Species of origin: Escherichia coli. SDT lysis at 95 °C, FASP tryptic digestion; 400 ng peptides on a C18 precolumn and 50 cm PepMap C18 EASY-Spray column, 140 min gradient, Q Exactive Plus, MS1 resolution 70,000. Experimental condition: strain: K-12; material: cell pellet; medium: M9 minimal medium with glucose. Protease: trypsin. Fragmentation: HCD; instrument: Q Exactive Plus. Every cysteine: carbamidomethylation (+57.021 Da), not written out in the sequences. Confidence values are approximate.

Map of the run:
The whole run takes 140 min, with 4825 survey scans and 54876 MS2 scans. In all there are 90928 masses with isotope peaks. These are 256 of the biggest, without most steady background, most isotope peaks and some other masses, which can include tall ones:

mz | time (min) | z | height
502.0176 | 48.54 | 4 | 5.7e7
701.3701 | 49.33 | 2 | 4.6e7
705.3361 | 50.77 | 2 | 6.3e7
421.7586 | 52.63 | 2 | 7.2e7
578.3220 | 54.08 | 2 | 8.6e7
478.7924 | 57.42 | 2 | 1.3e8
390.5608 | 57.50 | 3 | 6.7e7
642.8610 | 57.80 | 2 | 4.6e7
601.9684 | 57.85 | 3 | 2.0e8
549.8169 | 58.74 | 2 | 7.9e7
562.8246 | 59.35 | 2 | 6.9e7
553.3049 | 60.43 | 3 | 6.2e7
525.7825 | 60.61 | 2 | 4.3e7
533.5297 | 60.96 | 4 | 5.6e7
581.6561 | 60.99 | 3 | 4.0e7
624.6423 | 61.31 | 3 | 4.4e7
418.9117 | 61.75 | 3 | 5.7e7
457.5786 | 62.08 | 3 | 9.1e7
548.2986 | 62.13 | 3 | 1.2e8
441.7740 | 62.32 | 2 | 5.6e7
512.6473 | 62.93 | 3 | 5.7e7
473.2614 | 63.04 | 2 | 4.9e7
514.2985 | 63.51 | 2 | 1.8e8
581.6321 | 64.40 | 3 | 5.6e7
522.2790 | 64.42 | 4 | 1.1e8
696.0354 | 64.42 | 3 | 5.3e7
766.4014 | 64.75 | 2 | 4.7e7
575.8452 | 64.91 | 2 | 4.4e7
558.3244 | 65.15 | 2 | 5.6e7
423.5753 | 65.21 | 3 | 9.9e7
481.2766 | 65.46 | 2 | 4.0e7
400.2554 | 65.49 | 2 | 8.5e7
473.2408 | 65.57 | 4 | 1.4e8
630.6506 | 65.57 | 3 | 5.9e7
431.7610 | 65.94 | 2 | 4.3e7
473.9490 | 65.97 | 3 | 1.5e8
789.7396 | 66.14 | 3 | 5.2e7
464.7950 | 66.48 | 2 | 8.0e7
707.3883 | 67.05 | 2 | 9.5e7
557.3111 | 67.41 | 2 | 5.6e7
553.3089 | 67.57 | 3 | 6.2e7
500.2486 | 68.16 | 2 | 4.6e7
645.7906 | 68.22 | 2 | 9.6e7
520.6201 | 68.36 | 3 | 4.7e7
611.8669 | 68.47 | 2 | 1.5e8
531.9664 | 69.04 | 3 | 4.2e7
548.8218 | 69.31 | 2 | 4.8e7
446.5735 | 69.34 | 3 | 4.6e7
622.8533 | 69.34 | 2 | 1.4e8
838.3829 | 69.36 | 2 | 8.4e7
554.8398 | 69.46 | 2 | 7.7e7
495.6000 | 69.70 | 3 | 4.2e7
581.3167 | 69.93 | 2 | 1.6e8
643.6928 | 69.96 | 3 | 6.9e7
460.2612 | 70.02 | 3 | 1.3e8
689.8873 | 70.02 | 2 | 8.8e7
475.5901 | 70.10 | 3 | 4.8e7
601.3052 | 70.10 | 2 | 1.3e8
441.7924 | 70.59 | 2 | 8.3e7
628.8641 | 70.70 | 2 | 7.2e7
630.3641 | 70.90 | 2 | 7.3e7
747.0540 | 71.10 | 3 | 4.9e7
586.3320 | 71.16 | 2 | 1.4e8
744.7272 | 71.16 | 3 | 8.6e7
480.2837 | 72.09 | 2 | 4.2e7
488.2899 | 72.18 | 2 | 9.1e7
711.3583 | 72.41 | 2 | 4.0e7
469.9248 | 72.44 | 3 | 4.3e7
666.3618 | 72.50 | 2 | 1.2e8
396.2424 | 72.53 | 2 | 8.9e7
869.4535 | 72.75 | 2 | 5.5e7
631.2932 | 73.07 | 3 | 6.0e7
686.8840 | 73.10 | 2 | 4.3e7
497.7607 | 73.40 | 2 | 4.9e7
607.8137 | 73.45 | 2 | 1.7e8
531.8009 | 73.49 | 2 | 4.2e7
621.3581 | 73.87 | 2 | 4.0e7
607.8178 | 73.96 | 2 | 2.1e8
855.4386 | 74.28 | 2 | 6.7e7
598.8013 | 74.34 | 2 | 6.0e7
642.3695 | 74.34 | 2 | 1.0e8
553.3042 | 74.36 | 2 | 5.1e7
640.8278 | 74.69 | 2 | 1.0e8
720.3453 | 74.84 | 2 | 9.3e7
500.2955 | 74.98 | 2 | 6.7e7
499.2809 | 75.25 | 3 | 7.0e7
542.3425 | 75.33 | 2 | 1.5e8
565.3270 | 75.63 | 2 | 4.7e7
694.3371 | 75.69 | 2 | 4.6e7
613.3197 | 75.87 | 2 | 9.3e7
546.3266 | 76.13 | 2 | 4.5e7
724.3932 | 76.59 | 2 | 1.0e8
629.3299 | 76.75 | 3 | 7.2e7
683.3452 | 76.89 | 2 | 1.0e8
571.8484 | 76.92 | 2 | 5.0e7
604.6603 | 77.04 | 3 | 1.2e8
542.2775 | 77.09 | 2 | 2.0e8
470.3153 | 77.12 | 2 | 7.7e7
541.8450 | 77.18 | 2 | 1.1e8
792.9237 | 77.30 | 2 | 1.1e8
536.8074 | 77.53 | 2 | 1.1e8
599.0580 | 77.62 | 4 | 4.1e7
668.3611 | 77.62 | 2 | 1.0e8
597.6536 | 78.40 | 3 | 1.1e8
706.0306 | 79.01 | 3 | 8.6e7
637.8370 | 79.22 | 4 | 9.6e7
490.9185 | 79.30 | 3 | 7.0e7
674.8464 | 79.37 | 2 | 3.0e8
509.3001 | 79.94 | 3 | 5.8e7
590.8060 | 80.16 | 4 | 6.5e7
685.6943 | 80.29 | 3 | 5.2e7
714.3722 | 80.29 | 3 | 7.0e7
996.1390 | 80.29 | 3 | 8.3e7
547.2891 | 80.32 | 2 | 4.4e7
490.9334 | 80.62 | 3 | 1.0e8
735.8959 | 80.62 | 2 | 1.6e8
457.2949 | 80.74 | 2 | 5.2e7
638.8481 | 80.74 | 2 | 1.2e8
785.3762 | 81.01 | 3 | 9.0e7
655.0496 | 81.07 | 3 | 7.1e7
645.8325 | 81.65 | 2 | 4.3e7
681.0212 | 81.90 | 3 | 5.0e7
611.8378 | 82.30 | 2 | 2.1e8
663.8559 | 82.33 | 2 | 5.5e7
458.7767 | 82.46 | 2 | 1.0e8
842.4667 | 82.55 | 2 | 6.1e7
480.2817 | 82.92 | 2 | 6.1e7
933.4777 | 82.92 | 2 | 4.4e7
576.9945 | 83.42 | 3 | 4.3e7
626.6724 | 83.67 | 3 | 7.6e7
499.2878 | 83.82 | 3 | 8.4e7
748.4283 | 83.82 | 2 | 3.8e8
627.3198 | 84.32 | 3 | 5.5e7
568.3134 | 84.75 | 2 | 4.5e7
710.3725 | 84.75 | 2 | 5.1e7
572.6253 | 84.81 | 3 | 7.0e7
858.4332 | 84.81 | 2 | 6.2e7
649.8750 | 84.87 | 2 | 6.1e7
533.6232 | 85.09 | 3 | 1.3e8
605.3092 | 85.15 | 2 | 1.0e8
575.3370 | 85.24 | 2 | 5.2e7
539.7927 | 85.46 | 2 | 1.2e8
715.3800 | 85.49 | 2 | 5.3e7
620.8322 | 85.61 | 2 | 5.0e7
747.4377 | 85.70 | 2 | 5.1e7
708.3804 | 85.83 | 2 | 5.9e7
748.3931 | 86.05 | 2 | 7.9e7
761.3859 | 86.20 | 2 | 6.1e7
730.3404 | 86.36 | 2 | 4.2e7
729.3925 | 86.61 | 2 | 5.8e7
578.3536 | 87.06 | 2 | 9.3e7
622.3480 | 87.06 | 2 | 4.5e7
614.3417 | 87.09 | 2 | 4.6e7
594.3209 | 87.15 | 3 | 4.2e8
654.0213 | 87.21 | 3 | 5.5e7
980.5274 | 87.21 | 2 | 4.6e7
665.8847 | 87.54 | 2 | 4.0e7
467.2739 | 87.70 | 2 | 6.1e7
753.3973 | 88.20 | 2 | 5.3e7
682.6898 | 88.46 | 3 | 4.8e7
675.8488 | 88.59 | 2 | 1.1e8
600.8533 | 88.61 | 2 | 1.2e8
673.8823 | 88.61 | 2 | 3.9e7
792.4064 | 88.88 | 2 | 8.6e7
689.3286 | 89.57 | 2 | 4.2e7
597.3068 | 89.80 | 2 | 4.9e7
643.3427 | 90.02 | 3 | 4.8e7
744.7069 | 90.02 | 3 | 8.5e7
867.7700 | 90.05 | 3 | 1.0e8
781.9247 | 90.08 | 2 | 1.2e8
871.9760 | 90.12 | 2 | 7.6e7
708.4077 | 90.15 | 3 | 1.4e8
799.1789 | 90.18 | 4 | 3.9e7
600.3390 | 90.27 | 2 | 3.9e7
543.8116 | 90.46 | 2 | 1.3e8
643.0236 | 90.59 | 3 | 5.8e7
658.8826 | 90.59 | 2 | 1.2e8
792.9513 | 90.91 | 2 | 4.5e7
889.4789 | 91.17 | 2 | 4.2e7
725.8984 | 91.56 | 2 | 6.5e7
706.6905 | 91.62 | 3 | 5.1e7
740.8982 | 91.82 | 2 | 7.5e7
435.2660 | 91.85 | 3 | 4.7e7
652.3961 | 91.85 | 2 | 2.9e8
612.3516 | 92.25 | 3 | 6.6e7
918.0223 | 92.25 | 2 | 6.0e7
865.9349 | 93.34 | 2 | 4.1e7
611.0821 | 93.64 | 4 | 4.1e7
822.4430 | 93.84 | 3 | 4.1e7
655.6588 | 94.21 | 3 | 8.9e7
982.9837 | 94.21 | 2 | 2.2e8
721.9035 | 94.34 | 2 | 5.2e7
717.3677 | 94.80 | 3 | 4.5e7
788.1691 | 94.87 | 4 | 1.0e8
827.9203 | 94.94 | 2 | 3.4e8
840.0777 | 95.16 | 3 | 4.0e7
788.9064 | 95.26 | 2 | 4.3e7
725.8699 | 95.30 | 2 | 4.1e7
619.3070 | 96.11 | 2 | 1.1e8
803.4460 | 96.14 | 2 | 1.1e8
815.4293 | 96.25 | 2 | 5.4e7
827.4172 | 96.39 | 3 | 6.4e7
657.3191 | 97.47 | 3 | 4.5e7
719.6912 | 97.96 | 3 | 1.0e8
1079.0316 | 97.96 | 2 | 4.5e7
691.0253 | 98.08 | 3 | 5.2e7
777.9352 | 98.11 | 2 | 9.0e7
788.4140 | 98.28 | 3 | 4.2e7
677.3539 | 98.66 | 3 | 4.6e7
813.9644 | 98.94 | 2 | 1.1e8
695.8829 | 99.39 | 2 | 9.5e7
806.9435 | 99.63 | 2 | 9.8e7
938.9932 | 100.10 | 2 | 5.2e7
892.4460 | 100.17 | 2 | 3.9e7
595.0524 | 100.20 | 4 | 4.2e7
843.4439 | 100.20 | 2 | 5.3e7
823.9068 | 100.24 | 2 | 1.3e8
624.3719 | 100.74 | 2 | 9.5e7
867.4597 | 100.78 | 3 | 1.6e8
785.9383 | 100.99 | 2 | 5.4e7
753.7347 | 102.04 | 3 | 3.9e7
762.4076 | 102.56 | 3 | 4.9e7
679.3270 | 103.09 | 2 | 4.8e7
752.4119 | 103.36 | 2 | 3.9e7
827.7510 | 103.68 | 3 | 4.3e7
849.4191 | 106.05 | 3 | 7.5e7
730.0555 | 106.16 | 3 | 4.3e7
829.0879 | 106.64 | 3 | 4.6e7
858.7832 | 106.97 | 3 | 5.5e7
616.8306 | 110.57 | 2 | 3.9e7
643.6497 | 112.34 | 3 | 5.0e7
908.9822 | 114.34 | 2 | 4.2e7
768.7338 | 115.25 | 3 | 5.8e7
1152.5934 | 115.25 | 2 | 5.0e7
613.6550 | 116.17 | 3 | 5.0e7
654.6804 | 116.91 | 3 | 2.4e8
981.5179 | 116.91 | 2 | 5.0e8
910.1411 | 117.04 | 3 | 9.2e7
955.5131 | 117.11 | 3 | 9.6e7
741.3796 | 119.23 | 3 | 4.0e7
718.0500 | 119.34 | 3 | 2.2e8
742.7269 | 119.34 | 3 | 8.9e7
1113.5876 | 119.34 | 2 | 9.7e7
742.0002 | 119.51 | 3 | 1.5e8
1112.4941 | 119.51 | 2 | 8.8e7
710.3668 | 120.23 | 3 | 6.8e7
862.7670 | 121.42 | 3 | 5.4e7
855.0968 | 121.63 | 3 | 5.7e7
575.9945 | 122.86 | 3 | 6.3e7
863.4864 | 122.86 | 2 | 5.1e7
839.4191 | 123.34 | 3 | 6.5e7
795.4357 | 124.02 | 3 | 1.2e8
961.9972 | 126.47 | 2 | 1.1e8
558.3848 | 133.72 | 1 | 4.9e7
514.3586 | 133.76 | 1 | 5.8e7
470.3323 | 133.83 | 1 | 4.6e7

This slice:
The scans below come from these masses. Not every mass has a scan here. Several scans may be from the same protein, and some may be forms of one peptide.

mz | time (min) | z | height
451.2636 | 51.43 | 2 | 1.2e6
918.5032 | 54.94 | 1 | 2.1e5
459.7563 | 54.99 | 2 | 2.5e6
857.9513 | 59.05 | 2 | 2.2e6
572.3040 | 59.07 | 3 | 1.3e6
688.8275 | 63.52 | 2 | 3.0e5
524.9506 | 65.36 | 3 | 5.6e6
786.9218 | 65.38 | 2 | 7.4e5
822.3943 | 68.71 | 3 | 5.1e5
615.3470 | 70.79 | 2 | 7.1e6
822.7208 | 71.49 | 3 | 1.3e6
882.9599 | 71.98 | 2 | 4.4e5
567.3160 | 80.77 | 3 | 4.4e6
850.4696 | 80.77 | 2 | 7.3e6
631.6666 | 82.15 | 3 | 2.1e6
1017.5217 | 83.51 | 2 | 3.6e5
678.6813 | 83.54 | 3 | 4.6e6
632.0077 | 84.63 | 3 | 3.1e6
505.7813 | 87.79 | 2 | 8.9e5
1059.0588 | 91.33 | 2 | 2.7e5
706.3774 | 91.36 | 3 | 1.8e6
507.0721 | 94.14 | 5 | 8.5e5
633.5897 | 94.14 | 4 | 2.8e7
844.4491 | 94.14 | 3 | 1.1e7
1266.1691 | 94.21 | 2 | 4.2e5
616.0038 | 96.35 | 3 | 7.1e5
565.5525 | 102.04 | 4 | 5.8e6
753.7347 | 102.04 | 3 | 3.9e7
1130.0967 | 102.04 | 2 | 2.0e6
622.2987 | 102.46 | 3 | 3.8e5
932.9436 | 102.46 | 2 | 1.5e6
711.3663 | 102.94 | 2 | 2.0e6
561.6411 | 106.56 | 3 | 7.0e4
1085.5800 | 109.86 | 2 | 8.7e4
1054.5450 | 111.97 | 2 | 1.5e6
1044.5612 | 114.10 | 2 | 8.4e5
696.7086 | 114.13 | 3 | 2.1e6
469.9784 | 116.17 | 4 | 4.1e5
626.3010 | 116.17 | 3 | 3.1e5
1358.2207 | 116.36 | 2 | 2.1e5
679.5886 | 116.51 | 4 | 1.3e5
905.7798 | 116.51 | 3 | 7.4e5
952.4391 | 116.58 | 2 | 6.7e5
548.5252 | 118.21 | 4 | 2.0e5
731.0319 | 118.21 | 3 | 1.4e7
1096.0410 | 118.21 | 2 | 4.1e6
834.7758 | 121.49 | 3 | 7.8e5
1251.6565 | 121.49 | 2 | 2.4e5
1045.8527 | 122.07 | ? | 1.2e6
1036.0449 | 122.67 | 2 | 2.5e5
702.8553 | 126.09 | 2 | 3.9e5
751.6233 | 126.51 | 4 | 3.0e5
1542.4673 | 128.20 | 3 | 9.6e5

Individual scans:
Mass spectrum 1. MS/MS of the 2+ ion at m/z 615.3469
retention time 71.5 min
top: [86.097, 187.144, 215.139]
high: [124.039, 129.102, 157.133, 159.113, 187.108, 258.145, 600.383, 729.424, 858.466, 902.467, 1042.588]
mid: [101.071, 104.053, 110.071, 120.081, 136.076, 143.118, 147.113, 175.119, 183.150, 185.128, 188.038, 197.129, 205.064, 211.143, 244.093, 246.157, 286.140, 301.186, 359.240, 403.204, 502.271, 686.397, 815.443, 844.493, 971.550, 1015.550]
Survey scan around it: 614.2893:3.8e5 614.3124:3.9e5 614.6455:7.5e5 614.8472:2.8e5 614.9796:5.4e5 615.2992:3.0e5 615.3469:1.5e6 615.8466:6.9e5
Best match: TLISEALVNNR, secure
Peak labels: 175.119 y1, 403.204 y3, 502.271 y4, 686.397 y6, 815.443 y7, 902.467 y8, 1015.550 y9, 215.139 b2, 197.129 b2-18, 187.144 a2, 86.097 L/I immonium

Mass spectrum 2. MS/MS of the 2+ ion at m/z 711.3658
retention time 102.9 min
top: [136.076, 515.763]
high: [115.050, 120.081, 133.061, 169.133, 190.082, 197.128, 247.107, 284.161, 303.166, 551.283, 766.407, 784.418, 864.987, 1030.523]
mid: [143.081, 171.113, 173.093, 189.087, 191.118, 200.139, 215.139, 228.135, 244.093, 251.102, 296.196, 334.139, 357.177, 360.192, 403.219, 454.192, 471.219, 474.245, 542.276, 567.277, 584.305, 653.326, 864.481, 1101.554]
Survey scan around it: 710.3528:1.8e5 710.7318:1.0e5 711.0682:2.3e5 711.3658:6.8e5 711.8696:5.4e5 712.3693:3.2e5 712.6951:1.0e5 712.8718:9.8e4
Best match: QVNEISLYTALGGG, secure
Peak labels: 133.061 y2, 190.082 y3, 303.166 y4, 228.135 b2, 471.219 b4, 584.305 b5, 784.418 b7, 115.050 y2-18, 454.192 b4-17, 567.277 b5-17, 653.326 b6-18, 766.407 b7-18, 1030.523 b9-18, 1101.554 b10-18, 200.139 a2, 357.177 NEI internal, 136.076 Y immonium

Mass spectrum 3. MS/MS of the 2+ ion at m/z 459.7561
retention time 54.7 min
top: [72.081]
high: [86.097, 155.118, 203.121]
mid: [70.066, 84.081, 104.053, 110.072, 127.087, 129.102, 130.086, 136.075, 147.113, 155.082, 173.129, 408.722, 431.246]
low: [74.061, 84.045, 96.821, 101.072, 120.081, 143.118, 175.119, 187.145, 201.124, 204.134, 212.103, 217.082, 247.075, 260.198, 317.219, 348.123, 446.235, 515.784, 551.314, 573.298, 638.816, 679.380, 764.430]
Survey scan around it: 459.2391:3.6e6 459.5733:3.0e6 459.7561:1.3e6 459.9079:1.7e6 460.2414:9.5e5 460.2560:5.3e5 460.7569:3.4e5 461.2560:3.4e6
Best match: GPGGGYLLGK, secure
Peak labels: 147.113 y1, 204.134 y2, 317.219 y3, 764.430 y8, 431.246 y9^2+, 155.082 b2, 212.103 b3, 129.102 y1-18, 130.086 y1-17, 127.087 a2, 70.066 P immonium, 84.081 K-17 immonium, 86.097 L/I immonium, 136.075 Y immonium

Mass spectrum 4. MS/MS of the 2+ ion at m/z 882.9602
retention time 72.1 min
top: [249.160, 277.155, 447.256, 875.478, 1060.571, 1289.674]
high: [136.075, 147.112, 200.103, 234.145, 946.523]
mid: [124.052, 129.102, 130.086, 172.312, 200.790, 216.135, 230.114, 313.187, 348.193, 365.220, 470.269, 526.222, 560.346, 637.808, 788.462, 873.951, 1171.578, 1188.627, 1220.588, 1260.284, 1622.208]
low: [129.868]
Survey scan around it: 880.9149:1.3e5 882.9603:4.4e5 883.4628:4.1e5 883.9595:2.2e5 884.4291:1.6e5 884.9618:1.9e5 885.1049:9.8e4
Best match: YLAQTQNASDLIGGVSK, secure
Peak labels: 147.112 y1, 234.145 y2, 447.256 y5, 560.346 y6, 788.462 y8, 875.478 y9, 946.523 y10, 1060.571 y11, 1188.627 y12, 1289.674 y13, 277.155 b2, 348.193 b3, 129.102 y1-18, 130.086 y1-17, 216.135 y2-18, 1171.578 y12-17, 249.160 a2, 873.951 prec-18^2+, 200.103 AQ internal, 230.114 QT internal, 313.187 LAQ internal, 136.075 Y immonium

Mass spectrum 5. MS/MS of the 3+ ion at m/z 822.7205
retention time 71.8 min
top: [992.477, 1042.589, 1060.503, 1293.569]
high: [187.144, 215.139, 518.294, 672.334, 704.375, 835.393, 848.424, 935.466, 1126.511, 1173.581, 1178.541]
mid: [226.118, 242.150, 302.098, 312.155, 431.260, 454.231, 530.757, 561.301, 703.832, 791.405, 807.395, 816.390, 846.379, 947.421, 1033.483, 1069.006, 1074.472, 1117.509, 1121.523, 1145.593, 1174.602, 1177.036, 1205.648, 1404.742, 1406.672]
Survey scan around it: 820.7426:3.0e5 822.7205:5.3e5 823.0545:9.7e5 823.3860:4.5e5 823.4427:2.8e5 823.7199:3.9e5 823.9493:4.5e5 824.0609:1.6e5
Best match: LTDADRYPQLN[Deamidated]GEGSGSWSGNLK, secure
Peak labels: 431.260 y4, 518.294 y5, 704.375 y6, 791.405 y7, 848.424 y8, 935.466 y9, 992.477 y10, 1121.523 y11, 1178.541 y12, 1293.569 y13, 1406.672 y14, 703.832 y14^2+, 816.390 y16^2+, 1033.483 y19^2+, 1069.006 y20^2+, 1126.511 y21^2+, 1177.036 y22^2+, 215.139 b2, 672.334 b6, 835.393 b7, 1060.503 b9, 530.757 b9^2+, 1173.581 b10, 1117.509 y21-18^2+, 312.155 b3-18, 187.144 a2, 807.395 a7, 1145.593 a10, 226.118 PQ internal, 242.150 QL internal, 302.098 DAD internal, 454.231 PQLN[Deamidated] internal

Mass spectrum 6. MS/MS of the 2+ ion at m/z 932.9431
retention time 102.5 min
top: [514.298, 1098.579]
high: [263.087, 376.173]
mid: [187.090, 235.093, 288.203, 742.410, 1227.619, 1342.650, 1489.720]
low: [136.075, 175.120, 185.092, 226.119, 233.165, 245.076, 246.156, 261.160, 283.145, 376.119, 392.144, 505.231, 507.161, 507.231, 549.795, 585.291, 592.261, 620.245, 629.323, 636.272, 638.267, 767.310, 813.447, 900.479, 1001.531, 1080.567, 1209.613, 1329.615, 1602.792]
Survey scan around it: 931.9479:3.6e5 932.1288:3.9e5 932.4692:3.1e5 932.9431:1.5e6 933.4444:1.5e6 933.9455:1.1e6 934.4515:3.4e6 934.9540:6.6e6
Best match: MMLFDEPTSALDPELR, secure
Peak labels: 175.120 y1, 288.203 y2, 514.298 y4, 629.323 y5, 742.410 y6, 813.447 y7, 900.479 y8, 1001.531 y9, 1098.579 y10, 549.795 y10^2+, 1227.619 y11, 1342.650 y12, 1489.720 y13, 1602.792 y14, 263.087 b2, 376.173 b3, 638.267 b5, 767.310 b6, 1080.567 y10-18, 1209.613 y11-18, 245.076 b2-18, 505.231 b4-18, 235.093 a2, 233.165 LF-28 internal, 261.160 LF internal, 392.144 FDE internal, 507.231 MLFD internal, 585.291 PTSALD internal

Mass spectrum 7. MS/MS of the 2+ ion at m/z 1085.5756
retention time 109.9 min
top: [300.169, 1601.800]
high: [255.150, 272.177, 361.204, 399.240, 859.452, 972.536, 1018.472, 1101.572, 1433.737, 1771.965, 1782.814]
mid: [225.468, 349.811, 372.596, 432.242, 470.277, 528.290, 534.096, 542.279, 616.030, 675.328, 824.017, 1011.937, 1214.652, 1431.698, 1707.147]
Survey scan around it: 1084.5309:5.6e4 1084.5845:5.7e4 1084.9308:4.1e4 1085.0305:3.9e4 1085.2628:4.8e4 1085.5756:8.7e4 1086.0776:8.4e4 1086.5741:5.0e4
Best match: WLVAVDGSQIEIALDQGEVK, secure
Peak labels: 432.242 y4, 675.328 y6, 859.452 y8, 972.536 y9, 1101.572 y10, 1214.652 y11, 1601.800 y15, 300.169 b2, 399.240 b3, 470.277 b4, 542.279 y10-18^2+, 272.177 a2

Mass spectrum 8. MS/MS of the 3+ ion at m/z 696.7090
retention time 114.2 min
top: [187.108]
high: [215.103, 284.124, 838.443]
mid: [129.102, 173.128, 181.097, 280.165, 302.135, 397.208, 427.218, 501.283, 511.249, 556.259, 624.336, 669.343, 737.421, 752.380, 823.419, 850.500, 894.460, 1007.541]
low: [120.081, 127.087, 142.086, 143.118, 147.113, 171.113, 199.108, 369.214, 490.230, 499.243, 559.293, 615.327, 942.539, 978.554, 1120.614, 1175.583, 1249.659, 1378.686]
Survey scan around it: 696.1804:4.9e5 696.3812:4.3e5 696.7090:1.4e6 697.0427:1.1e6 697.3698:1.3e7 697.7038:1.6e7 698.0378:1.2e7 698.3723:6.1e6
Best match: QGELAQANNALQLLLGSYGK, probable
Peak labels: 147.113 y1, 511.249 y5, 624.336 y6, 737.421 y7, 369.214 y7^2+, 850.500 y8, 978.554 y9, 499.243 b5, 129.102 y1-18, 187.108 y2-17

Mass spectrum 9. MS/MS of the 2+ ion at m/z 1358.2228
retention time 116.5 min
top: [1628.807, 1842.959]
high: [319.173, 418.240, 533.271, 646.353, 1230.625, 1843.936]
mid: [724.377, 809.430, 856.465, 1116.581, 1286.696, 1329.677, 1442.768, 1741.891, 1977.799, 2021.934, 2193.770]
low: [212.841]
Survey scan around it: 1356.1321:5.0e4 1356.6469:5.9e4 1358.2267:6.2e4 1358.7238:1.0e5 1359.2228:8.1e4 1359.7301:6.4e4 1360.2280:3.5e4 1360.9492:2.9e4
Best match: LTGFLNNITLGELVNNQEVLDVSGR, probable
Peak labels: 319.173 y3, 418.240 y4, 533.271 y5, 1116.581 y10, 1230.625 y11, 1329.677 y12, 1442.768 y13, 1628.807 y15, 1741.891 y16, 1842.959 y17, 646.353 b6, 856.465 b8-17

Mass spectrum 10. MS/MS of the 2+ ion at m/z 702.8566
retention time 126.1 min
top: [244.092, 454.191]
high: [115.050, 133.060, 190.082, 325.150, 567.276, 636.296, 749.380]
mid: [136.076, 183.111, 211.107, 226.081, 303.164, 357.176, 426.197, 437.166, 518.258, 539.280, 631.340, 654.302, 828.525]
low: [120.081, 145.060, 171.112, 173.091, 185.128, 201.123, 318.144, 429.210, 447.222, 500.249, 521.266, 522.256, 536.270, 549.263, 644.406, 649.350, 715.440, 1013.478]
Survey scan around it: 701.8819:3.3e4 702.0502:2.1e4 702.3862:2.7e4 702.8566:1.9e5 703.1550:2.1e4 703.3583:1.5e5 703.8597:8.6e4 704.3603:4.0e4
Relative to scan 2, this peptide measures about 17.02 Da lighter. The peaks in common include scan 2's y2, y3 and y4. Moved by the same mass: scan 2's b4 to 454.191, b5 to 567.276.
Best match: [Gln->pyro-Glu]-QVNEISLYTALGGG, secure
Peak labels: 133.060 y2, 190.082 y3, 303.164 y4, 211.107 b2, 325.150 b3, 454.191 b4, 567.276 b5, 654.302 b6, 115.050 y2-18, 437.166 b4-17, 549.263 b5-18, 636.296 b6-18, 749.380 b7-18, 183.111 a2, 426.197 a4, 539.280 a5, 171.112 LG internal, 173.091 TA internal, 185.128 AL internal, 201.123 IS internal, 226.081 NE-18 internal, 244.092 NE internal, 357.176 NEI internal, 136.076 Y immonium

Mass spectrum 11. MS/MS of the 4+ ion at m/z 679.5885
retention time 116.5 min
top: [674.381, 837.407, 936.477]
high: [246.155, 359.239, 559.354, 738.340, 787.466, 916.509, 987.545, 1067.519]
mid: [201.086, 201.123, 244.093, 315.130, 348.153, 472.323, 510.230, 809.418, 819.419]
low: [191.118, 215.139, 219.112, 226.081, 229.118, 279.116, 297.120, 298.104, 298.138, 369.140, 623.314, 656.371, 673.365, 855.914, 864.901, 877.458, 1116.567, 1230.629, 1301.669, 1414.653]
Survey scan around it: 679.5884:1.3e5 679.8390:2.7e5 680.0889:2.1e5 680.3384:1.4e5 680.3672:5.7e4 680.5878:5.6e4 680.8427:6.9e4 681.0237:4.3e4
Best match: VSDHALDVVMFAEANEAELDSILAR, secure
Peak labels: 246.155 y2, 359.239 y3, 472.323 y4, 559.354 y5, 674.381 y6, 787.466 y7, 916.509 y8, 987.545 y9, 1230.629 y11, 1301.669 y12, 510.230 b5, 623.314 b6, 738.340 b7, 837.407 b8, 936.477 b9, 1067.519 b10, 1414.653 b13, 864.901 b16^2+, 656.371 y6-18, 809.418 a8, 191.118 FA-28 internal, 201.086 AE internal, 201.123 SI internal, 219.112 FA internal, 226.081 NE-18 internal, 229.118 LD internal, 244.093 NE internal, 279.116 MF internal, 297.120 EAN-18 internal, 315.130 EAN internal, 348.153 FAE internal

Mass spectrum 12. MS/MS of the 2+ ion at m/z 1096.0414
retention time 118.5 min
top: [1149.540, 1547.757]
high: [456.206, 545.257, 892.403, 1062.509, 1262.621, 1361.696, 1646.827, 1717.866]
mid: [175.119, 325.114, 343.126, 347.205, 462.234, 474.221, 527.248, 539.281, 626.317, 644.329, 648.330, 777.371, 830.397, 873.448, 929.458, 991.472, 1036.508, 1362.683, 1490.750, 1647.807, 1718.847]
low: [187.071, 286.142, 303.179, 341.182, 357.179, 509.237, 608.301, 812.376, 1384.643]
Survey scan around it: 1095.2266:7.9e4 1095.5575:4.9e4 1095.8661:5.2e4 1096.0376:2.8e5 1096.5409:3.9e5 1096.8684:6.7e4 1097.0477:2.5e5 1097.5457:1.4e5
Best match: DASSIAVGEVISAVDESVDATR, secure
Peak labels: 175.119 y1, 347.205 y3, 462.234 y4, 648.330 y6, 777.371 y7, 892.403 y8, 991.472 y9, 1062.509 y10, 1149.540 y11, 1262.621 y12, 1361.696 y13, 1490.750 y14, 1547.757 y15, 1646.827 y16, 1717.866 y17, 187.071 b2, 474.221 b5, 545.257 b6, 644.329 b7, 830.397 b9, 929.458 b10, 343.126 b4-18, 456.206 b5-18, 527.248 b6-18, 626.317 b7-18, 812.376 b9-18, 286.142 VGE internal, 357.179 AVGE internal

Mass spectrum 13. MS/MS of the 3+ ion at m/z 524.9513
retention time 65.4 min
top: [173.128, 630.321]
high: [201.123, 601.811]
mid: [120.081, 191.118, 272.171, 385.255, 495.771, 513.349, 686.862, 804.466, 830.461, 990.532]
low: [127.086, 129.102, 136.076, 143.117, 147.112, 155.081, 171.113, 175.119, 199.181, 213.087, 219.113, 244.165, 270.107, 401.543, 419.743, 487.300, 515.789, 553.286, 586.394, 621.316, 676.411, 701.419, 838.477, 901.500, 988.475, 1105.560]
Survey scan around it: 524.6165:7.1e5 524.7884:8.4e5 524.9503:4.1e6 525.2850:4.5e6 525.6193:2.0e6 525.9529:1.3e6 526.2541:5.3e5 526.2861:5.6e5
Best match: SLIGPDGEQYKLPR, secure
Peak labels: 175.119 y1, 272.171 y2, 385.255 y3, 513.349 y4, 676.411 y5, 804.466 y6, 990.532 y8, 495.771 y8^2+, 1105.560 y9, 553.286 y9^2+, 601.811 y10^2+, 630.321 y11^2+, 686.862 y12^2+, 201.123 b2, 621.316 y11-18^2+, 173.128 a2, 127.086 GP-28 internal, 143.117 IG-28 internal, 155.081 GP internal, 171.113 IG internal, 213.087 PD internal, 270.107 GPD internal, 136.076 Y immonium

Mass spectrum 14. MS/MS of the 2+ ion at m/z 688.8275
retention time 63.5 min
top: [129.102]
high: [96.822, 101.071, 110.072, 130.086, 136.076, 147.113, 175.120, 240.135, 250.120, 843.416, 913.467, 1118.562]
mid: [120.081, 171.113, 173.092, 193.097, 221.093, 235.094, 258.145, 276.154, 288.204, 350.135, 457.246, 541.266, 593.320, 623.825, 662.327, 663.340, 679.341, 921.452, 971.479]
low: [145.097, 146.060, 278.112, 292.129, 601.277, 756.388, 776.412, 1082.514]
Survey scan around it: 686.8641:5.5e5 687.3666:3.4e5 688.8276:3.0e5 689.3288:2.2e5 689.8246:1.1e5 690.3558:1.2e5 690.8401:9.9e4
Best match: NYQQSYAFVEK, secure
Peak labels: 147.113 y1, 276.154 y2, 593.320 y5, 756.388 y6, 843.416 y7, 971.479 y8, 278.112 b2, 129.102 y1-18, 130.086 y1-17, 258.145 y2-18, 1082.514 y9-17, 541.266 y9-18^2+, 250.120 a2, 101.071 Q immonium, 120.081 F immonium, 136.076 Y immonium

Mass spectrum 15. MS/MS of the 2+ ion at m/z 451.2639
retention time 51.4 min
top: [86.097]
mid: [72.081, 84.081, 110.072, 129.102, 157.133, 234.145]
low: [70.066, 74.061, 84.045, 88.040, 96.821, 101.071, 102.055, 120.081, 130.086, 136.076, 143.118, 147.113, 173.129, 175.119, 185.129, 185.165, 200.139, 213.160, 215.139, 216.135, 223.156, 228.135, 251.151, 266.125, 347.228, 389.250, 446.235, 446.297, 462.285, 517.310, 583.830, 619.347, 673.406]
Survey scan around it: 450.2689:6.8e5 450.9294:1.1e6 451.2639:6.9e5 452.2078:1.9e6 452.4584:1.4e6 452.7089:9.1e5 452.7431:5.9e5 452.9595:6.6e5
Best match: DQRILTR, uncertain
Peak labels: 175.119 y1, 389.250 y3, 88.040 a1, 74.061 T immonium, 84.045 Q-17 immonium, 86.097 L/I immonium, 101.071 Q immonium

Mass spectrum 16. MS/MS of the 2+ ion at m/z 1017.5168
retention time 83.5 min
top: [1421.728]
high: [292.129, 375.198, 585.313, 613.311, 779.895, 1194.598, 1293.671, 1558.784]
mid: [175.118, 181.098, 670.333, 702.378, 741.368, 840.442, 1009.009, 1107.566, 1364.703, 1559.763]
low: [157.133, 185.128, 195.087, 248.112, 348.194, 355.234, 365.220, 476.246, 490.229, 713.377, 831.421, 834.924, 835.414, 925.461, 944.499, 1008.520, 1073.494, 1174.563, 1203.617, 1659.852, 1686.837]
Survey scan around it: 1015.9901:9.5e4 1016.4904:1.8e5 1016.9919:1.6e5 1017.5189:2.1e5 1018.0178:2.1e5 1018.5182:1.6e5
Best match: ALYQHGAVSYLEVLDAER, secure
Peak labels: 175.118 y1, 375.198 y3, 490.229 y4, 702.378 y6, 831.421 y7, 944.499 y8, 1107.566 y9, 1194.598 y10, 1293.671 y11, 1364.703 y12, 1421.728 y13, 1558.784 y14, 779.895 y14^2+, 1686.837 y15, 925.461 y16^2+, 185.128 b2, 348.194 b3, 476.246 b4, 613.311 b5, 670.333 b6, 741.368 b7, 840.442 b8, 1203.617 b11, 1659.852 b15, 834.924 y15-18^2+, 835.414 y15-17^2+, 1073.494 b10-17, 157.133 a2, 585.313 a5, 713.377 a7, 1008.520 prec-18^2+, 1009.009 prec-17^2+, 195.087 HG internal, 292.129 YQ internal

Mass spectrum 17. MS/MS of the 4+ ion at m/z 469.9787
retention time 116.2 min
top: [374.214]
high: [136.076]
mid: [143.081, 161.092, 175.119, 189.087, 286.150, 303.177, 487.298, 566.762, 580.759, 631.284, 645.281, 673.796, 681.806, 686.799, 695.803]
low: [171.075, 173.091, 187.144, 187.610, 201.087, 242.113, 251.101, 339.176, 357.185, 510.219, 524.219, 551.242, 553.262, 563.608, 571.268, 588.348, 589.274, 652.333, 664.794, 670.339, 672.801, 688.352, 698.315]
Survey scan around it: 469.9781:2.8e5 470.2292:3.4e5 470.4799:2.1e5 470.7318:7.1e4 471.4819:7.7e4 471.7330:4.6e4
Best match: STAESIVYSALETLAQR + a calcium ion in place of two protons (+37.947 Da) (site open), probable
Peak labels: 175.119 y1, 303.177 y2, 374.214 y3, 187.610 y3^2+, 487.298 y4, 588.348 y5, 189.087 b2, 688.352 b7, 286.150 y2-17, 357.185 y3-17, 171.075 b2-18, 242.113 b3-18, 571.268 b6-18, 670.339 b7-18, 161.092 a2, 173.091 TA internal, 201.087 AE internal, 251.101 YS internal, 136.076 Y immonium

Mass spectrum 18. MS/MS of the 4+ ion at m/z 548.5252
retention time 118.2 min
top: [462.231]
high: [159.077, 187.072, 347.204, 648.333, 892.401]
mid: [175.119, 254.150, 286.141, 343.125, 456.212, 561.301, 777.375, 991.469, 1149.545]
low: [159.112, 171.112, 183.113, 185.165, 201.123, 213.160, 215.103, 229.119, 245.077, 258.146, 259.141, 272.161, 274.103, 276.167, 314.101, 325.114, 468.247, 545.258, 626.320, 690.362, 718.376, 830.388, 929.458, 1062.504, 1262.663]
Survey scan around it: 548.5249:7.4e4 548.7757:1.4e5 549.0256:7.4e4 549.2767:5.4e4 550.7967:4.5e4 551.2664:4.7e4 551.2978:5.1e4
The same neutral mass as scan 12, at another charge and at about the same time. The peaks in common include that scan's y3, y4, y6, y7, y8, y9, y10 and y11.
Best match: DASSIAVGEVISAVDESVDATR, secure
Peak labels: 175.119 y1, 276.167 y2, 347.204 y3, 462.231 y4, 561.301 y5, 648.333 y6, 777.375 y7, 892.401 y8, 991.469 y9, 1062.504 y10, 1149.545 y11, 187.072 b2, 274.103 b3, 545.258 b6, 830.388 b9, 929.458 b10, 259.141 y2-17, 343.125 b4-18, 456.212 b5-18, 626.320 b7-18, 159.077 a2, 171.112 AV internal, 183.113 SI-18 internal, 185.165 VI-28 internal, 201.123 SI internal, 213.160 VI internal, 215.103 VD internal, 229.119 EV internal, 245.077 DE internal, 254.150 SIA-18 internal, 258.146 SAV internal, 272.161 SIA internal, 286.141 VGE internal

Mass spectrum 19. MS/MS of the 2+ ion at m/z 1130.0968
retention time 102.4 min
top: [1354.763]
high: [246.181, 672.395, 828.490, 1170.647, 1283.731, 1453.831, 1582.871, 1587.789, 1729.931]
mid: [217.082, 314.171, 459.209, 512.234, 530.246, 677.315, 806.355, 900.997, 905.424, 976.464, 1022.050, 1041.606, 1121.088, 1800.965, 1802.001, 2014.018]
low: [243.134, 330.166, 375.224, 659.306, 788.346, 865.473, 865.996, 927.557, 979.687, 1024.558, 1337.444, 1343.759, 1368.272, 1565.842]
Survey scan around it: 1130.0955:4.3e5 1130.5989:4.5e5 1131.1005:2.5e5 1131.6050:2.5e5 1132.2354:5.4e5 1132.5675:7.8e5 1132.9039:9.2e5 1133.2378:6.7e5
Best match: SELEAFEVALENVRPTVEVK, secure
Peak labels: 246.181 y2, 375.224 y3, 672.395 y6, 828.490 y7, 927.557 y8, 1041.606 y9, 1170.647 y10, 1283.731 y11, 1354.763 y12, 1453.831 y13, 1582.871 y14, 1729.931 y15, 865.473 y15^2+, 1800.965 y16, 900.997 y16^2+, 1022.050 y18^2+, 217.082 b2, 330.166 b3, 459.209 b4, 530.246 b5, 677.315 b6, 806.355 b7, 905.424 b8, 976.464 b9, 1587.789 b14, 2014.018 b18, 1565.842 y14-17, 512.234 b5-18, 659.306 b6-18, 788.346 b7-18, 1121.088 prec-18^2+, 243.134 EL internal, 314.171 LEA internal

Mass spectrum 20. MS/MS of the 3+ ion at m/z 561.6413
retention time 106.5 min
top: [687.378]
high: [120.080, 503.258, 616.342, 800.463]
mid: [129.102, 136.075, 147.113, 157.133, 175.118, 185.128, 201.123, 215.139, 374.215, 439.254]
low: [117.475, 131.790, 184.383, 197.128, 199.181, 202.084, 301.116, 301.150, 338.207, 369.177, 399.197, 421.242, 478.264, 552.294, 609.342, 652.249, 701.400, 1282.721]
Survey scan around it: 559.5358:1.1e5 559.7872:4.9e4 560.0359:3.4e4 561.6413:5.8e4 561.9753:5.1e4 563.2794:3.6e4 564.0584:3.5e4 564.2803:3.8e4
Best match: [Gln->pyro-Glu]-QLLTGSSNVLALEQAR, secure
Peak labels: 175.118 y1, 374.215 y3, 503.258 y4, 616.342 y5, 687.378 y6, 800.463 y7, 338.207 b3, 439.254 b4, 421.242 b4-18, 478.264 b5-18, 197.128 a2, 157.133 LA-28 internal, 185.128 LA internal, 202.084 SN internal, 215.139 LT internal, 301.150 SNV internal

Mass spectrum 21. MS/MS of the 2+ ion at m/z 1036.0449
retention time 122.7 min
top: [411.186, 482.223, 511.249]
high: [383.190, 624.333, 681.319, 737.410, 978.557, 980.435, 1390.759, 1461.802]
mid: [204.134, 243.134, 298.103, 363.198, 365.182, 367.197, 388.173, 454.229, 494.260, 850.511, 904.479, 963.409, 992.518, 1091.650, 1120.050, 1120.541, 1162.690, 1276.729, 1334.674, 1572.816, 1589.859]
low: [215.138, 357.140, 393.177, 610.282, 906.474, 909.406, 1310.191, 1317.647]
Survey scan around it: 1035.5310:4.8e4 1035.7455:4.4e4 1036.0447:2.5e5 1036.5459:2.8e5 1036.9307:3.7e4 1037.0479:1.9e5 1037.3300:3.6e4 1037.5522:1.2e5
Relative to scan 8, this peptide measures about 17.03 Da lighter. Recurring here: scan 8's y5, y6, y7, y8 and y9. Shifted by that mass: that scan's b5 to 482.223.
Best match: [Gln->pyro-Glu]-QGELAQANNALQLLLGSYGK, secure
Peak labels: 204.134 y2, 367.197 y3, 454.229 y4, 511.249 y5, 624.333 y6, 737.410 y7, 850.511 y8, 978.557 y9, 1091.650 y10, 1162.690 y11, 1276.729 y12, 1390.759 y13, 1461.802 y14, 1589.859 y15, 298.103 b3, 411.186 b4, 482.223 b5, 610.282 b6, 681.319 b7, 909.406 b9, 980.435 b10, 1334.674 b13, 1572.816 y15-17, 393.177 b4-18, 963.409 b10-17, 1317.647 b13-17, 383.190 a4, 215.138 EL-28 internal, 243.134 EL internal

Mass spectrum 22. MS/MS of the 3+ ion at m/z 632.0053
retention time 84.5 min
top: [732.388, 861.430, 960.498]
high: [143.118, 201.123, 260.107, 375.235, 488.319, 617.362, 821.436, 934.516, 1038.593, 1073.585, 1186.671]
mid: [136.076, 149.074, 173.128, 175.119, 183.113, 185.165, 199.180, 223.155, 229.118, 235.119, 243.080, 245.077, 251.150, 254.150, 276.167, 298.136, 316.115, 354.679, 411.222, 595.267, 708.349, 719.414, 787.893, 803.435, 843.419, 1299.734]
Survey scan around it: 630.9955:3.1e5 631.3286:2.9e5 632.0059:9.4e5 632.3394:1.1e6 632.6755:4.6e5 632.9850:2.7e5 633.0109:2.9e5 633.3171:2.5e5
Best match: MQTPHILIVEDELVTR, secure
Peak labels: 175.119 y1, 276.167 y2, 375.235 y3, 488.319 y4, 617.362 y5, 732.388 y6, 861.430 y7, 960.498 y8, 1073.585 y9, 1186.671 y10, 260.107 b2, 595.267 b5, 298.136 b5^2+, 708.349 b6, 354.679 b6^2+, 821.436 b7, 411.222 b7^2+, 934.516 b8, 843.419 y7-18, 243.080 b2-17, 173.128 VT-28 internal, 183.113 VT-18 internal, 201.123 VT internal, 223.155 HI-28 internal, 229.118 VE internal, 235.119 PH internal, 245.077 ED internal, 251.150 HI internal

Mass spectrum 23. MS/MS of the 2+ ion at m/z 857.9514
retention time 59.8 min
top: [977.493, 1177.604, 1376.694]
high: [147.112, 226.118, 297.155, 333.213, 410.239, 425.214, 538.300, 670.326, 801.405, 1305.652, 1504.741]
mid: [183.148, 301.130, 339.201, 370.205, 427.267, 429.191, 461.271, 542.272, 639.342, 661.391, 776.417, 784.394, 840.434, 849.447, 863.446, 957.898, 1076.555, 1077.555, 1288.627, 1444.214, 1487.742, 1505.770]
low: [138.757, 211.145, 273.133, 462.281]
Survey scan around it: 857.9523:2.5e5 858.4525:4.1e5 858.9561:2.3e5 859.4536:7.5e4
Best match: LPQAQTVNSDSLQSVK, secure
Peak labels: 147.112 y1, 333.213 y3, 461.271 y4, 661.391 y6, 776.417 y7, 863.446 y8, 977.493 y9, 1076.555 y10, 1177.604 y11, 1305.652 y12, 1376.694 y13, 1504.741 y14, 801.405 y15^2+, 211.145 b2, 339.201 b3, 410.239 b4, 538.300 b5, 639.342 b6, 1288.627 y12-17, 1487.742 y14-17, 183.148 a2, 849.447 prec-17^2+, 226.118 PQ internal, 297.155 PQA internal, 425.214 PQAQ internal, 1077.555 y10 M+1

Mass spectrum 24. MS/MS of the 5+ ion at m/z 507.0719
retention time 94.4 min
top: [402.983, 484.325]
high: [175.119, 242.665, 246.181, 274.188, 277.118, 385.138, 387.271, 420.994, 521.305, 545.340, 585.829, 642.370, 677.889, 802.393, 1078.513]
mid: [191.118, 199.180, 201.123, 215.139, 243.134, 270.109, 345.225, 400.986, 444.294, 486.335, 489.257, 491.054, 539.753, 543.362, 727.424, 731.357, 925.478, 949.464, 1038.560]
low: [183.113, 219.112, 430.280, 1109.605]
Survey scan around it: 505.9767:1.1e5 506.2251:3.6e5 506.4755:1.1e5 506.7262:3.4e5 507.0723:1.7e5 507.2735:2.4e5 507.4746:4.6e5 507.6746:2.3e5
Compared with scan 19, this peptide measures about 272.14 Da heavier. The peaks in common include scan 19's y2. Shifted by that mass: scan 19's b4 to 731.357 (b7 here), b5 to 802.393 (b8 here), b6 to 949.464 (b9 here), b7 to 1078.513 (b10 here).
Best match: SGKSELEAFEVALENVRPTVEVK, probable
Peak labels: 246.181 y2, 521.305 y9^2+, 585.829 y10^2+, 642.370 y11^2+, 677.889 y12^2+, 727.424 y13^2+, 731.357 b7, 802.393 b8, 949.464 b9, 1078.513 b10, 539.753 b10^2+

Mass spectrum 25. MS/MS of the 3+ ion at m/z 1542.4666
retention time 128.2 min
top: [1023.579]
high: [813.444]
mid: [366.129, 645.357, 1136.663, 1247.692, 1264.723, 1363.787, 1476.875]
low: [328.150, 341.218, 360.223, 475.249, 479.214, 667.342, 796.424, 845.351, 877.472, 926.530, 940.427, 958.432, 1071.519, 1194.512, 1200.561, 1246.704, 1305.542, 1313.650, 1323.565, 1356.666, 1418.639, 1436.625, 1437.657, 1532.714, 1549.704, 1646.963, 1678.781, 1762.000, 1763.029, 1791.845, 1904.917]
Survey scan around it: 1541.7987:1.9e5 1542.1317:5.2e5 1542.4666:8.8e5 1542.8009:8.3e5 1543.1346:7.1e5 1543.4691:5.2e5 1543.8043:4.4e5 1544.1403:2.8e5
Best match: unidentified

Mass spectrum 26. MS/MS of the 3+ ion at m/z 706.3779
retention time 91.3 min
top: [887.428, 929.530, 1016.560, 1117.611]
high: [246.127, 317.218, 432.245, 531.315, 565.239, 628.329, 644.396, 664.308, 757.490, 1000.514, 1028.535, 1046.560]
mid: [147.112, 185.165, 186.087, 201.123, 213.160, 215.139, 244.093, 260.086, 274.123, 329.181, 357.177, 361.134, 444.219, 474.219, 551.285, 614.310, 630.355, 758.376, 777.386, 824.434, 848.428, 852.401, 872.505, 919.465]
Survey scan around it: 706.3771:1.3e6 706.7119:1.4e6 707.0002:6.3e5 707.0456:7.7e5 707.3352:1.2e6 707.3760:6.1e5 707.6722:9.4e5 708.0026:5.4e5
Best match: CINKLEEITSGDLIVDGLK, secure
Peak labels: 147.112 y1, 317.218 y3, 432.245 y4, 531.315 y5, 644.396 y6, 757.490 y7, 872.505 y8, 929.530 y9, 1016.560 y10, 1117.611 y11, 274.123 b2, 887.428 b7, 444.219 b7^2+, 1000.514 b8, 551.285 b9^2+, 614.310 b11-18^2+, 246.127 a2, 185.165 IV-28 internal, 213.160 IV internal, 215.139 IT internal, 260.086 SGD internal, 361.134 TSGD internal

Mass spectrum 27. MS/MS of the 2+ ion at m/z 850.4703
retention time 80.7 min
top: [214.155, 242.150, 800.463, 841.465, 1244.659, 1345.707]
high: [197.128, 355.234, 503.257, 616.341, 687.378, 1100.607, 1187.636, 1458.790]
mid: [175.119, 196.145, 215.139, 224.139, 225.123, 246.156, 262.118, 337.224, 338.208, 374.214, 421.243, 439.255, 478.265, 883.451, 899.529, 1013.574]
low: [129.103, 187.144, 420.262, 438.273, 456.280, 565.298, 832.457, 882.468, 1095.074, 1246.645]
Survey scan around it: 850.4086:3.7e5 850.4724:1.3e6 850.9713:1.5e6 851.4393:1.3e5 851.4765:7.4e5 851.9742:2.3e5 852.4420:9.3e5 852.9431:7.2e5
Compared with scan 20, this peptide measures about 17.02 Da heavier. The peaks in common include that scan's y1, y3, y4, y5 and y7. Shifted by that mass: scan 20's b3 to 355.234, b4 to 456.280.
Best match: QLLTGSSNVLALEQAR, secure
Peak labels: 175.119 y1, 246.156 y2, 374.214 y3, 503.257 y4, 616.341 y5, 800.463 y7, 899.529 y8, 1100.607 y10, 1187.636 y11, 1244.659 y12, 1345.707 y13, 1458.790 y14, 242.150 b2, 355.234 b3, 456.280 b4, 224.139 b2-18, 225.123 b2-17, 337.224 b3-18, 338.208 b3-17, 438.273 b4-18, 439.255 b4-17, 882.468 b9-18, 883.451 b9-17, 214.155 a2, 841.465 prec-18^2+, 187.144 LT-28 internal, 197.128 LT-18 internal, 215.139 LT internal

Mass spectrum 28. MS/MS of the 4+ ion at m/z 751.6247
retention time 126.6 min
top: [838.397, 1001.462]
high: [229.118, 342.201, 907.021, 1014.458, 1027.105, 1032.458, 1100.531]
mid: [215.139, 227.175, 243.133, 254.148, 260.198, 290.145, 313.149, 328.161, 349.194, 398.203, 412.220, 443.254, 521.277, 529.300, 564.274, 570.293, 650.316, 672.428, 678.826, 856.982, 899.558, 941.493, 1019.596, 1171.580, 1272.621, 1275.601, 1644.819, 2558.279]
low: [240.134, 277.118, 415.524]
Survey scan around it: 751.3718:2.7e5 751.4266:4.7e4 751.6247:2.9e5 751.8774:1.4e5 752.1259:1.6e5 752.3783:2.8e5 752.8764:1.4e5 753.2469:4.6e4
Best match: DLLTQCEATIASAVSAVTAVYSTETAMAK selected as M+1, probable
Peak labels: 349.194 y3, 521.277 y5, 650.316 y6, 838.397 y8, 1001.462 y9, 1100.531 y10, 1171.580 y11, 1272.621 y12, 229.118 b2, 342.201 b3, 443.254 b4, 1032.458 b9, 1014.458 b9-18, 215.139 LT internal, 227.175 LL internal

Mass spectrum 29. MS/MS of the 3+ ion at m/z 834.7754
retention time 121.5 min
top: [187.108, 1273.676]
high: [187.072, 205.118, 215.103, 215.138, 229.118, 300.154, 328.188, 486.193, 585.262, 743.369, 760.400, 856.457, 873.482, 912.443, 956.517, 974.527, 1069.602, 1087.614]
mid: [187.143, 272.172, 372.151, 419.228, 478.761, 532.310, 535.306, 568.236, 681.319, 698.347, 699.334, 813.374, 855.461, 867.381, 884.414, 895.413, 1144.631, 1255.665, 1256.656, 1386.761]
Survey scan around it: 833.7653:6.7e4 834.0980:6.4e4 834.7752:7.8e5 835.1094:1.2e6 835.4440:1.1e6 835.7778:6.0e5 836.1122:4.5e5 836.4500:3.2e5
Best match: LTGFLNNITLGELVNNQEVLDVS, secure
Peak labels: 205.118 y2, 215.138 b2, 419.228 b4, 532.310 b5, 760.400 b7, 873.482 b8, 974.527 b9, 1087.614 b10, 1144.631 b11, 1273.676 b12, 1386.761 b13, 187.108 y2-18, 743.369 b7-17, 856.457 b8-17, 956.517 b9-18, 1069.602 b10-18, 1255.665 b12-18, 1256.656 b12-17, 187.143 a2, 187.072 GE internal, 215.103 DV internal, 229.118 EV internal, 300.154 LGE internal, 328.188 VLD internal, 372.151 NQE internal, 486.193 NNQE internal

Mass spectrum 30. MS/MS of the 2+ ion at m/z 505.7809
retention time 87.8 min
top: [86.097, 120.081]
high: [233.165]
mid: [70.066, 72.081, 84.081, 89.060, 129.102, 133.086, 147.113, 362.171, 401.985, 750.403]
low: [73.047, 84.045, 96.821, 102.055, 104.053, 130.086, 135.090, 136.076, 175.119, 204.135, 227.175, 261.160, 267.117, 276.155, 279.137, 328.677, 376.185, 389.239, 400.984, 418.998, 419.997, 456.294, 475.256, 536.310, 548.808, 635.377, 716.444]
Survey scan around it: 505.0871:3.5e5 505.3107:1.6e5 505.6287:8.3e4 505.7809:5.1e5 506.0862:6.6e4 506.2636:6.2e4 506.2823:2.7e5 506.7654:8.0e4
Best match: FLDVFIEK, secure
Peak labels: 147.113 y1, 276.155 y2, 389.239 y3, 536.310 y4, 635.377 y5, 750.403 y6, 261.160 b2, 376.185 b3, 475.256 b4, 129.102 y1-18, 130.086 y1-17, 233.165 a2, 362.171 DVF internal, 72.081 V immonium, 84.045 E-18 immonium, 84.081 K-17 immonium, 86.097 L/I immonium, 102.055 E immonium, 120.081 F immonium

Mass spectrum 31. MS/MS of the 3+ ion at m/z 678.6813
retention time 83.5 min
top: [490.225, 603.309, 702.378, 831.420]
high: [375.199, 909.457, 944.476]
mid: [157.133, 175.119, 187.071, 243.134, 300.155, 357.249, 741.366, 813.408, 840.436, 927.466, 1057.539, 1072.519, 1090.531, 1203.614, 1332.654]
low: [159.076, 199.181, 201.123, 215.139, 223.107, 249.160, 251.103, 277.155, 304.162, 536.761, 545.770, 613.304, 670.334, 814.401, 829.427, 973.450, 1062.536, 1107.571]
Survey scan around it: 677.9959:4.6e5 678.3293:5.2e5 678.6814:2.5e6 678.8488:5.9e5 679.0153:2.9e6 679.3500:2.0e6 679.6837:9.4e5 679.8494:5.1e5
The same neutral mass as scan 16, in a different charge state and at about the same time. Recurring here: that scan's b8, b11, y1, y3, y4, y6, y7 and y9.
Best match: ALYQHGAVSYLEVLDAER, secure
Peak labels: 175.119 y1, 304.162 y2, 375.199 y3, 490.225 y4, 603.309 y5, 702.378 y6, 831.420 y7, 1107.571 y9, 613.304 b5, 670.334 b6, 741.366 b7, 840.436 b8, 927.466 b9, 1090.531 b10, 545.770 b10^2+, 1203.614 b11, 1332.654 b12, 813.408 y7-18, 814.401 y7-17, 909.457 b9-18, 1072.519 b10-18, 536.761 b10-18^2+, 157.133 a2, 1062.536 a10, 159.076 DA-28 internal, 187.071 DA internal, 215.139 LE-28 internal, 223.107 SY-28 internal, 243.134 LE internal, 249.160 LY-28 internal, 251.103 SY internal, 277.155 LY internal, 300.155 LDA internal

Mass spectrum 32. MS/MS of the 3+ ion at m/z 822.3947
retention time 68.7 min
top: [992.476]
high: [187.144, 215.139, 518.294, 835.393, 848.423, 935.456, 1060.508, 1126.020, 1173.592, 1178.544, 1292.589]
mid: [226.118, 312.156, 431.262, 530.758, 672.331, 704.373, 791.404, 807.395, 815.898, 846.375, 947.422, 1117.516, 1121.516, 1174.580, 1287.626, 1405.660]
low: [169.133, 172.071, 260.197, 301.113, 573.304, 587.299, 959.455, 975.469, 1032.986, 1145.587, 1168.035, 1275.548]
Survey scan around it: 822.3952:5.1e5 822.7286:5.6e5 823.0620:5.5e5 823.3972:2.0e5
Against scan 5, this peptide measures about 0.98 Da lighter. Shared peaks include scan 5's y5, y6, y7, y8, y9, y10, y11 and y12. Shifted by that mass, divided by the ion's charge: scan 5's y13 to 1292.589, y16^2+ to 815.898, y19^2+ to 1032.986, y21^2+ to 1126.020.
Best match: LTDADRYPQLNGEGSGSWSGNLK, secure
Peak labels: 260.197 y2, 431.262 y4, 518.294 y5, 704.373 y6, 791.404 y7, 848.423 y8, 935.456 y9, 992.476 y10, 1121.516 y11, 1178.544 y12, 1292.589 y13, 1405.660 y14, 815.898 y16^2+, 975.469 y18^2+, 1032.986 y19^2+, 1126.020 y21^2+, 215.139 b2, 672.331 b6, 835.393 b7, 1060.508 b9, 530.758 b9^2+, 1173.592 b10, 587.299 b10^2+, 1287.626 b11, 1275.548 y13-17, 1117.516 y21-17^2+, 1168.035 y22-17^2+, 312.156 b3-18, 187.144 a2, 807.395 a7, 1145.587 a10, 172.071 NG internal, 226.118 PQ internal, 301.113 NGE internal

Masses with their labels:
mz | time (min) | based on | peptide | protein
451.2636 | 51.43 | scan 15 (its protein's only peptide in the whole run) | DQRILTR (only a guess) | bioC, if the peptide is right (rests on one peptide)
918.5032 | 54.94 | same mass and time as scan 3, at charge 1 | GPGGGYLLGK | iscR
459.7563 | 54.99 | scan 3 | GPGGGYLLGK | iscR
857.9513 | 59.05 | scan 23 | LPQAQTVNSDSLQSVK | cusC
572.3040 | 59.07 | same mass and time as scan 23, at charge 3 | LPQAQTVNSDSLQSVK | cusC
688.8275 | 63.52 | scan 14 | NYQQSYAFVEK | cusC
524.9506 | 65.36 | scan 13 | SLIGPDGEQYKLPR | arcA
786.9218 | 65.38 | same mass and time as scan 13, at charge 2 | SLIGPDGEQYKLPR | arcA
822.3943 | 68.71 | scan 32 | LTDADRYPQLNGEGSGSWSGNLK | cusC
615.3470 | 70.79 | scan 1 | TLISEALVNNR | cusC
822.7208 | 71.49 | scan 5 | LTDADRYPQLN[Deamidated]GEGSGSWSGNLK | cusC
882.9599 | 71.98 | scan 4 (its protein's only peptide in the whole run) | YLAQTQNASDLIGGVSK | amiC (rests on one peptide)
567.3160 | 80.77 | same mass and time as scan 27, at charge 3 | QLLTGSSNVLALEQAR | cusC
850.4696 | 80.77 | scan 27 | QLLTGSSNVLALEQAR | cusC
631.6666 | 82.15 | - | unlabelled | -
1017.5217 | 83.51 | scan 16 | ALYQHGAVSYLEVLDAER | cusC
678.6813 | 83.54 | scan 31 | ALYQHGAVSYLEVLDAER | cusC
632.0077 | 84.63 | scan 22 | MQTPHILIVEDELVTR | arcA
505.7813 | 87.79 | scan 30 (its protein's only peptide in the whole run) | FLDVFIEK | dmsD (rests on one peptide)
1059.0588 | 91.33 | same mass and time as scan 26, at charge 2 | CINKLEEITSGDLIVDGLK | glnQ
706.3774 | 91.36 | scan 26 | CINKLEEITSGDLIVDGLK | glnQ
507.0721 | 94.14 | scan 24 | SGKSELEAFEVALENVRPTVEVK | rpsG
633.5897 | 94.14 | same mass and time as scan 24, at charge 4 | SGKSELEAFEVALENVRPTVEVK | rpsG
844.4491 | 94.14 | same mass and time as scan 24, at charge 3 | SGKSELEAFEVALENVRPTVEVK | rpsG
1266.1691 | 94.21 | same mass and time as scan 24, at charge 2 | SGKSELEAFEVALENVRPTVEVK | rpsG
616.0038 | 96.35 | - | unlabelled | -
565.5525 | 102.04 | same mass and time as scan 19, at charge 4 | SELEAFEVALENVRPTVEVK | rpsG
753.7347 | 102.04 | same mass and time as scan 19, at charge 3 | SELEAFEVALENVRPTVEVK | rpsG
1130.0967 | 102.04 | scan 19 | SELEAFEVALENVRPTVEVK | rpsG
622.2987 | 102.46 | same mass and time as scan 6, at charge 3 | MMLFDEPTSALDPELR | glnQ
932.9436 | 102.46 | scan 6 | MMLFDEPTSALDPELR | glnQ
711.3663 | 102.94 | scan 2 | QVNEISLYTALGGG | cusC
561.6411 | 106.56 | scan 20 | [Gln->pyro-Glu]-QLLTGSSNVLALEQAR | cusC
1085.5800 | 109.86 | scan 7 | WLVAVDGSQIEIALDQGEVK | ygiF
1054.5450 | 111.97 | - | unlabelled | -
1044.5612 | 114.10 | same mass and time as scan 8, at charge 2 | QGELAQANNALQLLLGSYGK | cusC
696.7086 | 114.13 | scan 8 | QGELAQANNALQLLLGSYGK | cusC
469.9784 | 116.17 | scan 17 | STAESIVYSALETLAQR and a calcium ion in place of two protons (+37.947 Da), position not fixed by the fragments | rpsG
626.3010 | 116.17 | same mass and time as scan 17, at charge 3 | STAESIVYSALETLAQR with a calcium ion in place of two protons (+37.947 Da); the site is not settled | rpsG
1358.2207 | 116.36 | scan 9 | LTGFLNNITLGELVNNQEVLDVSGR | iscR
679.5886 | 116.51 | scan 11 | VSDHALDVVMFAEANEAELDSILAR | uxaC
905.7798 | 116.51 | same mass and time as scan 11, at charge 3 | VSDHALDVVMFAEANEAELDSILAR | uxaC
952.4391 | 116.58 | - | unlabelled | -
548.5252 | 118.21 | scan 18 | DASSIAVGEVISAVDESVDATR | iscR
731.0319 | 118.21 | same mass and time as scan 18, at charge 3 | DASSIAVGEVISAVDESVDATR | iscR
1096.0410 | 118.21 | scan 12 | DASSIAVGEVISAVDESVDATR | iscR
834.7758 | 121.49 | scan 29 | LTGFLNNITLGELVNNQEVLDVS | iscR
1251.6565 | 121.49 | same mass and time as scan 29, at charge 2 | LTGFLNNITLGELVNNQEVLDVS | iscR
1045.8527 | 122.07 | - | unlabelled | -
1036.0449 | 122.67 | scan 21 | [Gln->pyro-Glu]-QGELAQANNALQLLLGSYGK | cusC
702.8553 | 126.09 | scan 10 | [Gln->pyro-Glu]-QVNEISLYTALGGG | cusC
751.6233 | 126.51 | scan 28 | DLLTQCEATIASAVSAVTAVYSTETAMAK selected as M+1 | ygiF
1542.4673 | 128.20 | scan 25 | unlabelled | -

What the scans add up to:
- Scans 1, 2, 5, 8, 10, 14, 16, 20, 21, 23, 27, 31 and 32: 8 peptides of Cation efflux system protein CusC (cusC, P77211). These scans cover residues 65-75, 93-115, 192-218, 232-267, 410-427 and 444-457 of its 457 residues.
- Scans 3, 9, 12, 18 and 29: 4 peptides of HTH-type transcriptional regulator IscR (iscR, P0AGL0). These scans cover residues 60-91 and 117-141 of its 162 residues.
- Scans 6 and 26: 2 peptides of Glutamine transport ATP-binding protein GlnQ (glnQ, P10346). These scans cover residues 46-64 and 157-172 of its 240 residues.
- Scans 7 and 28: 2 peptides of Inorganic triphosphatase (ygiF, P30871). These scans cover residues 129-148 and 282-310 of its 433 residues.
- Scans 13 and 22: 2 peptides of Aerobic respiration control protein ArcA (arcA, P0A9Q3). These scans cover residues 1-16 and 150-163 of its 238 residues.
- Scans 17, 19 and 24: 3 peptides of Small ribosomal subunit protein uS7 (rpsG, P02359). These scans cover residues 37-76 of its 179 residues.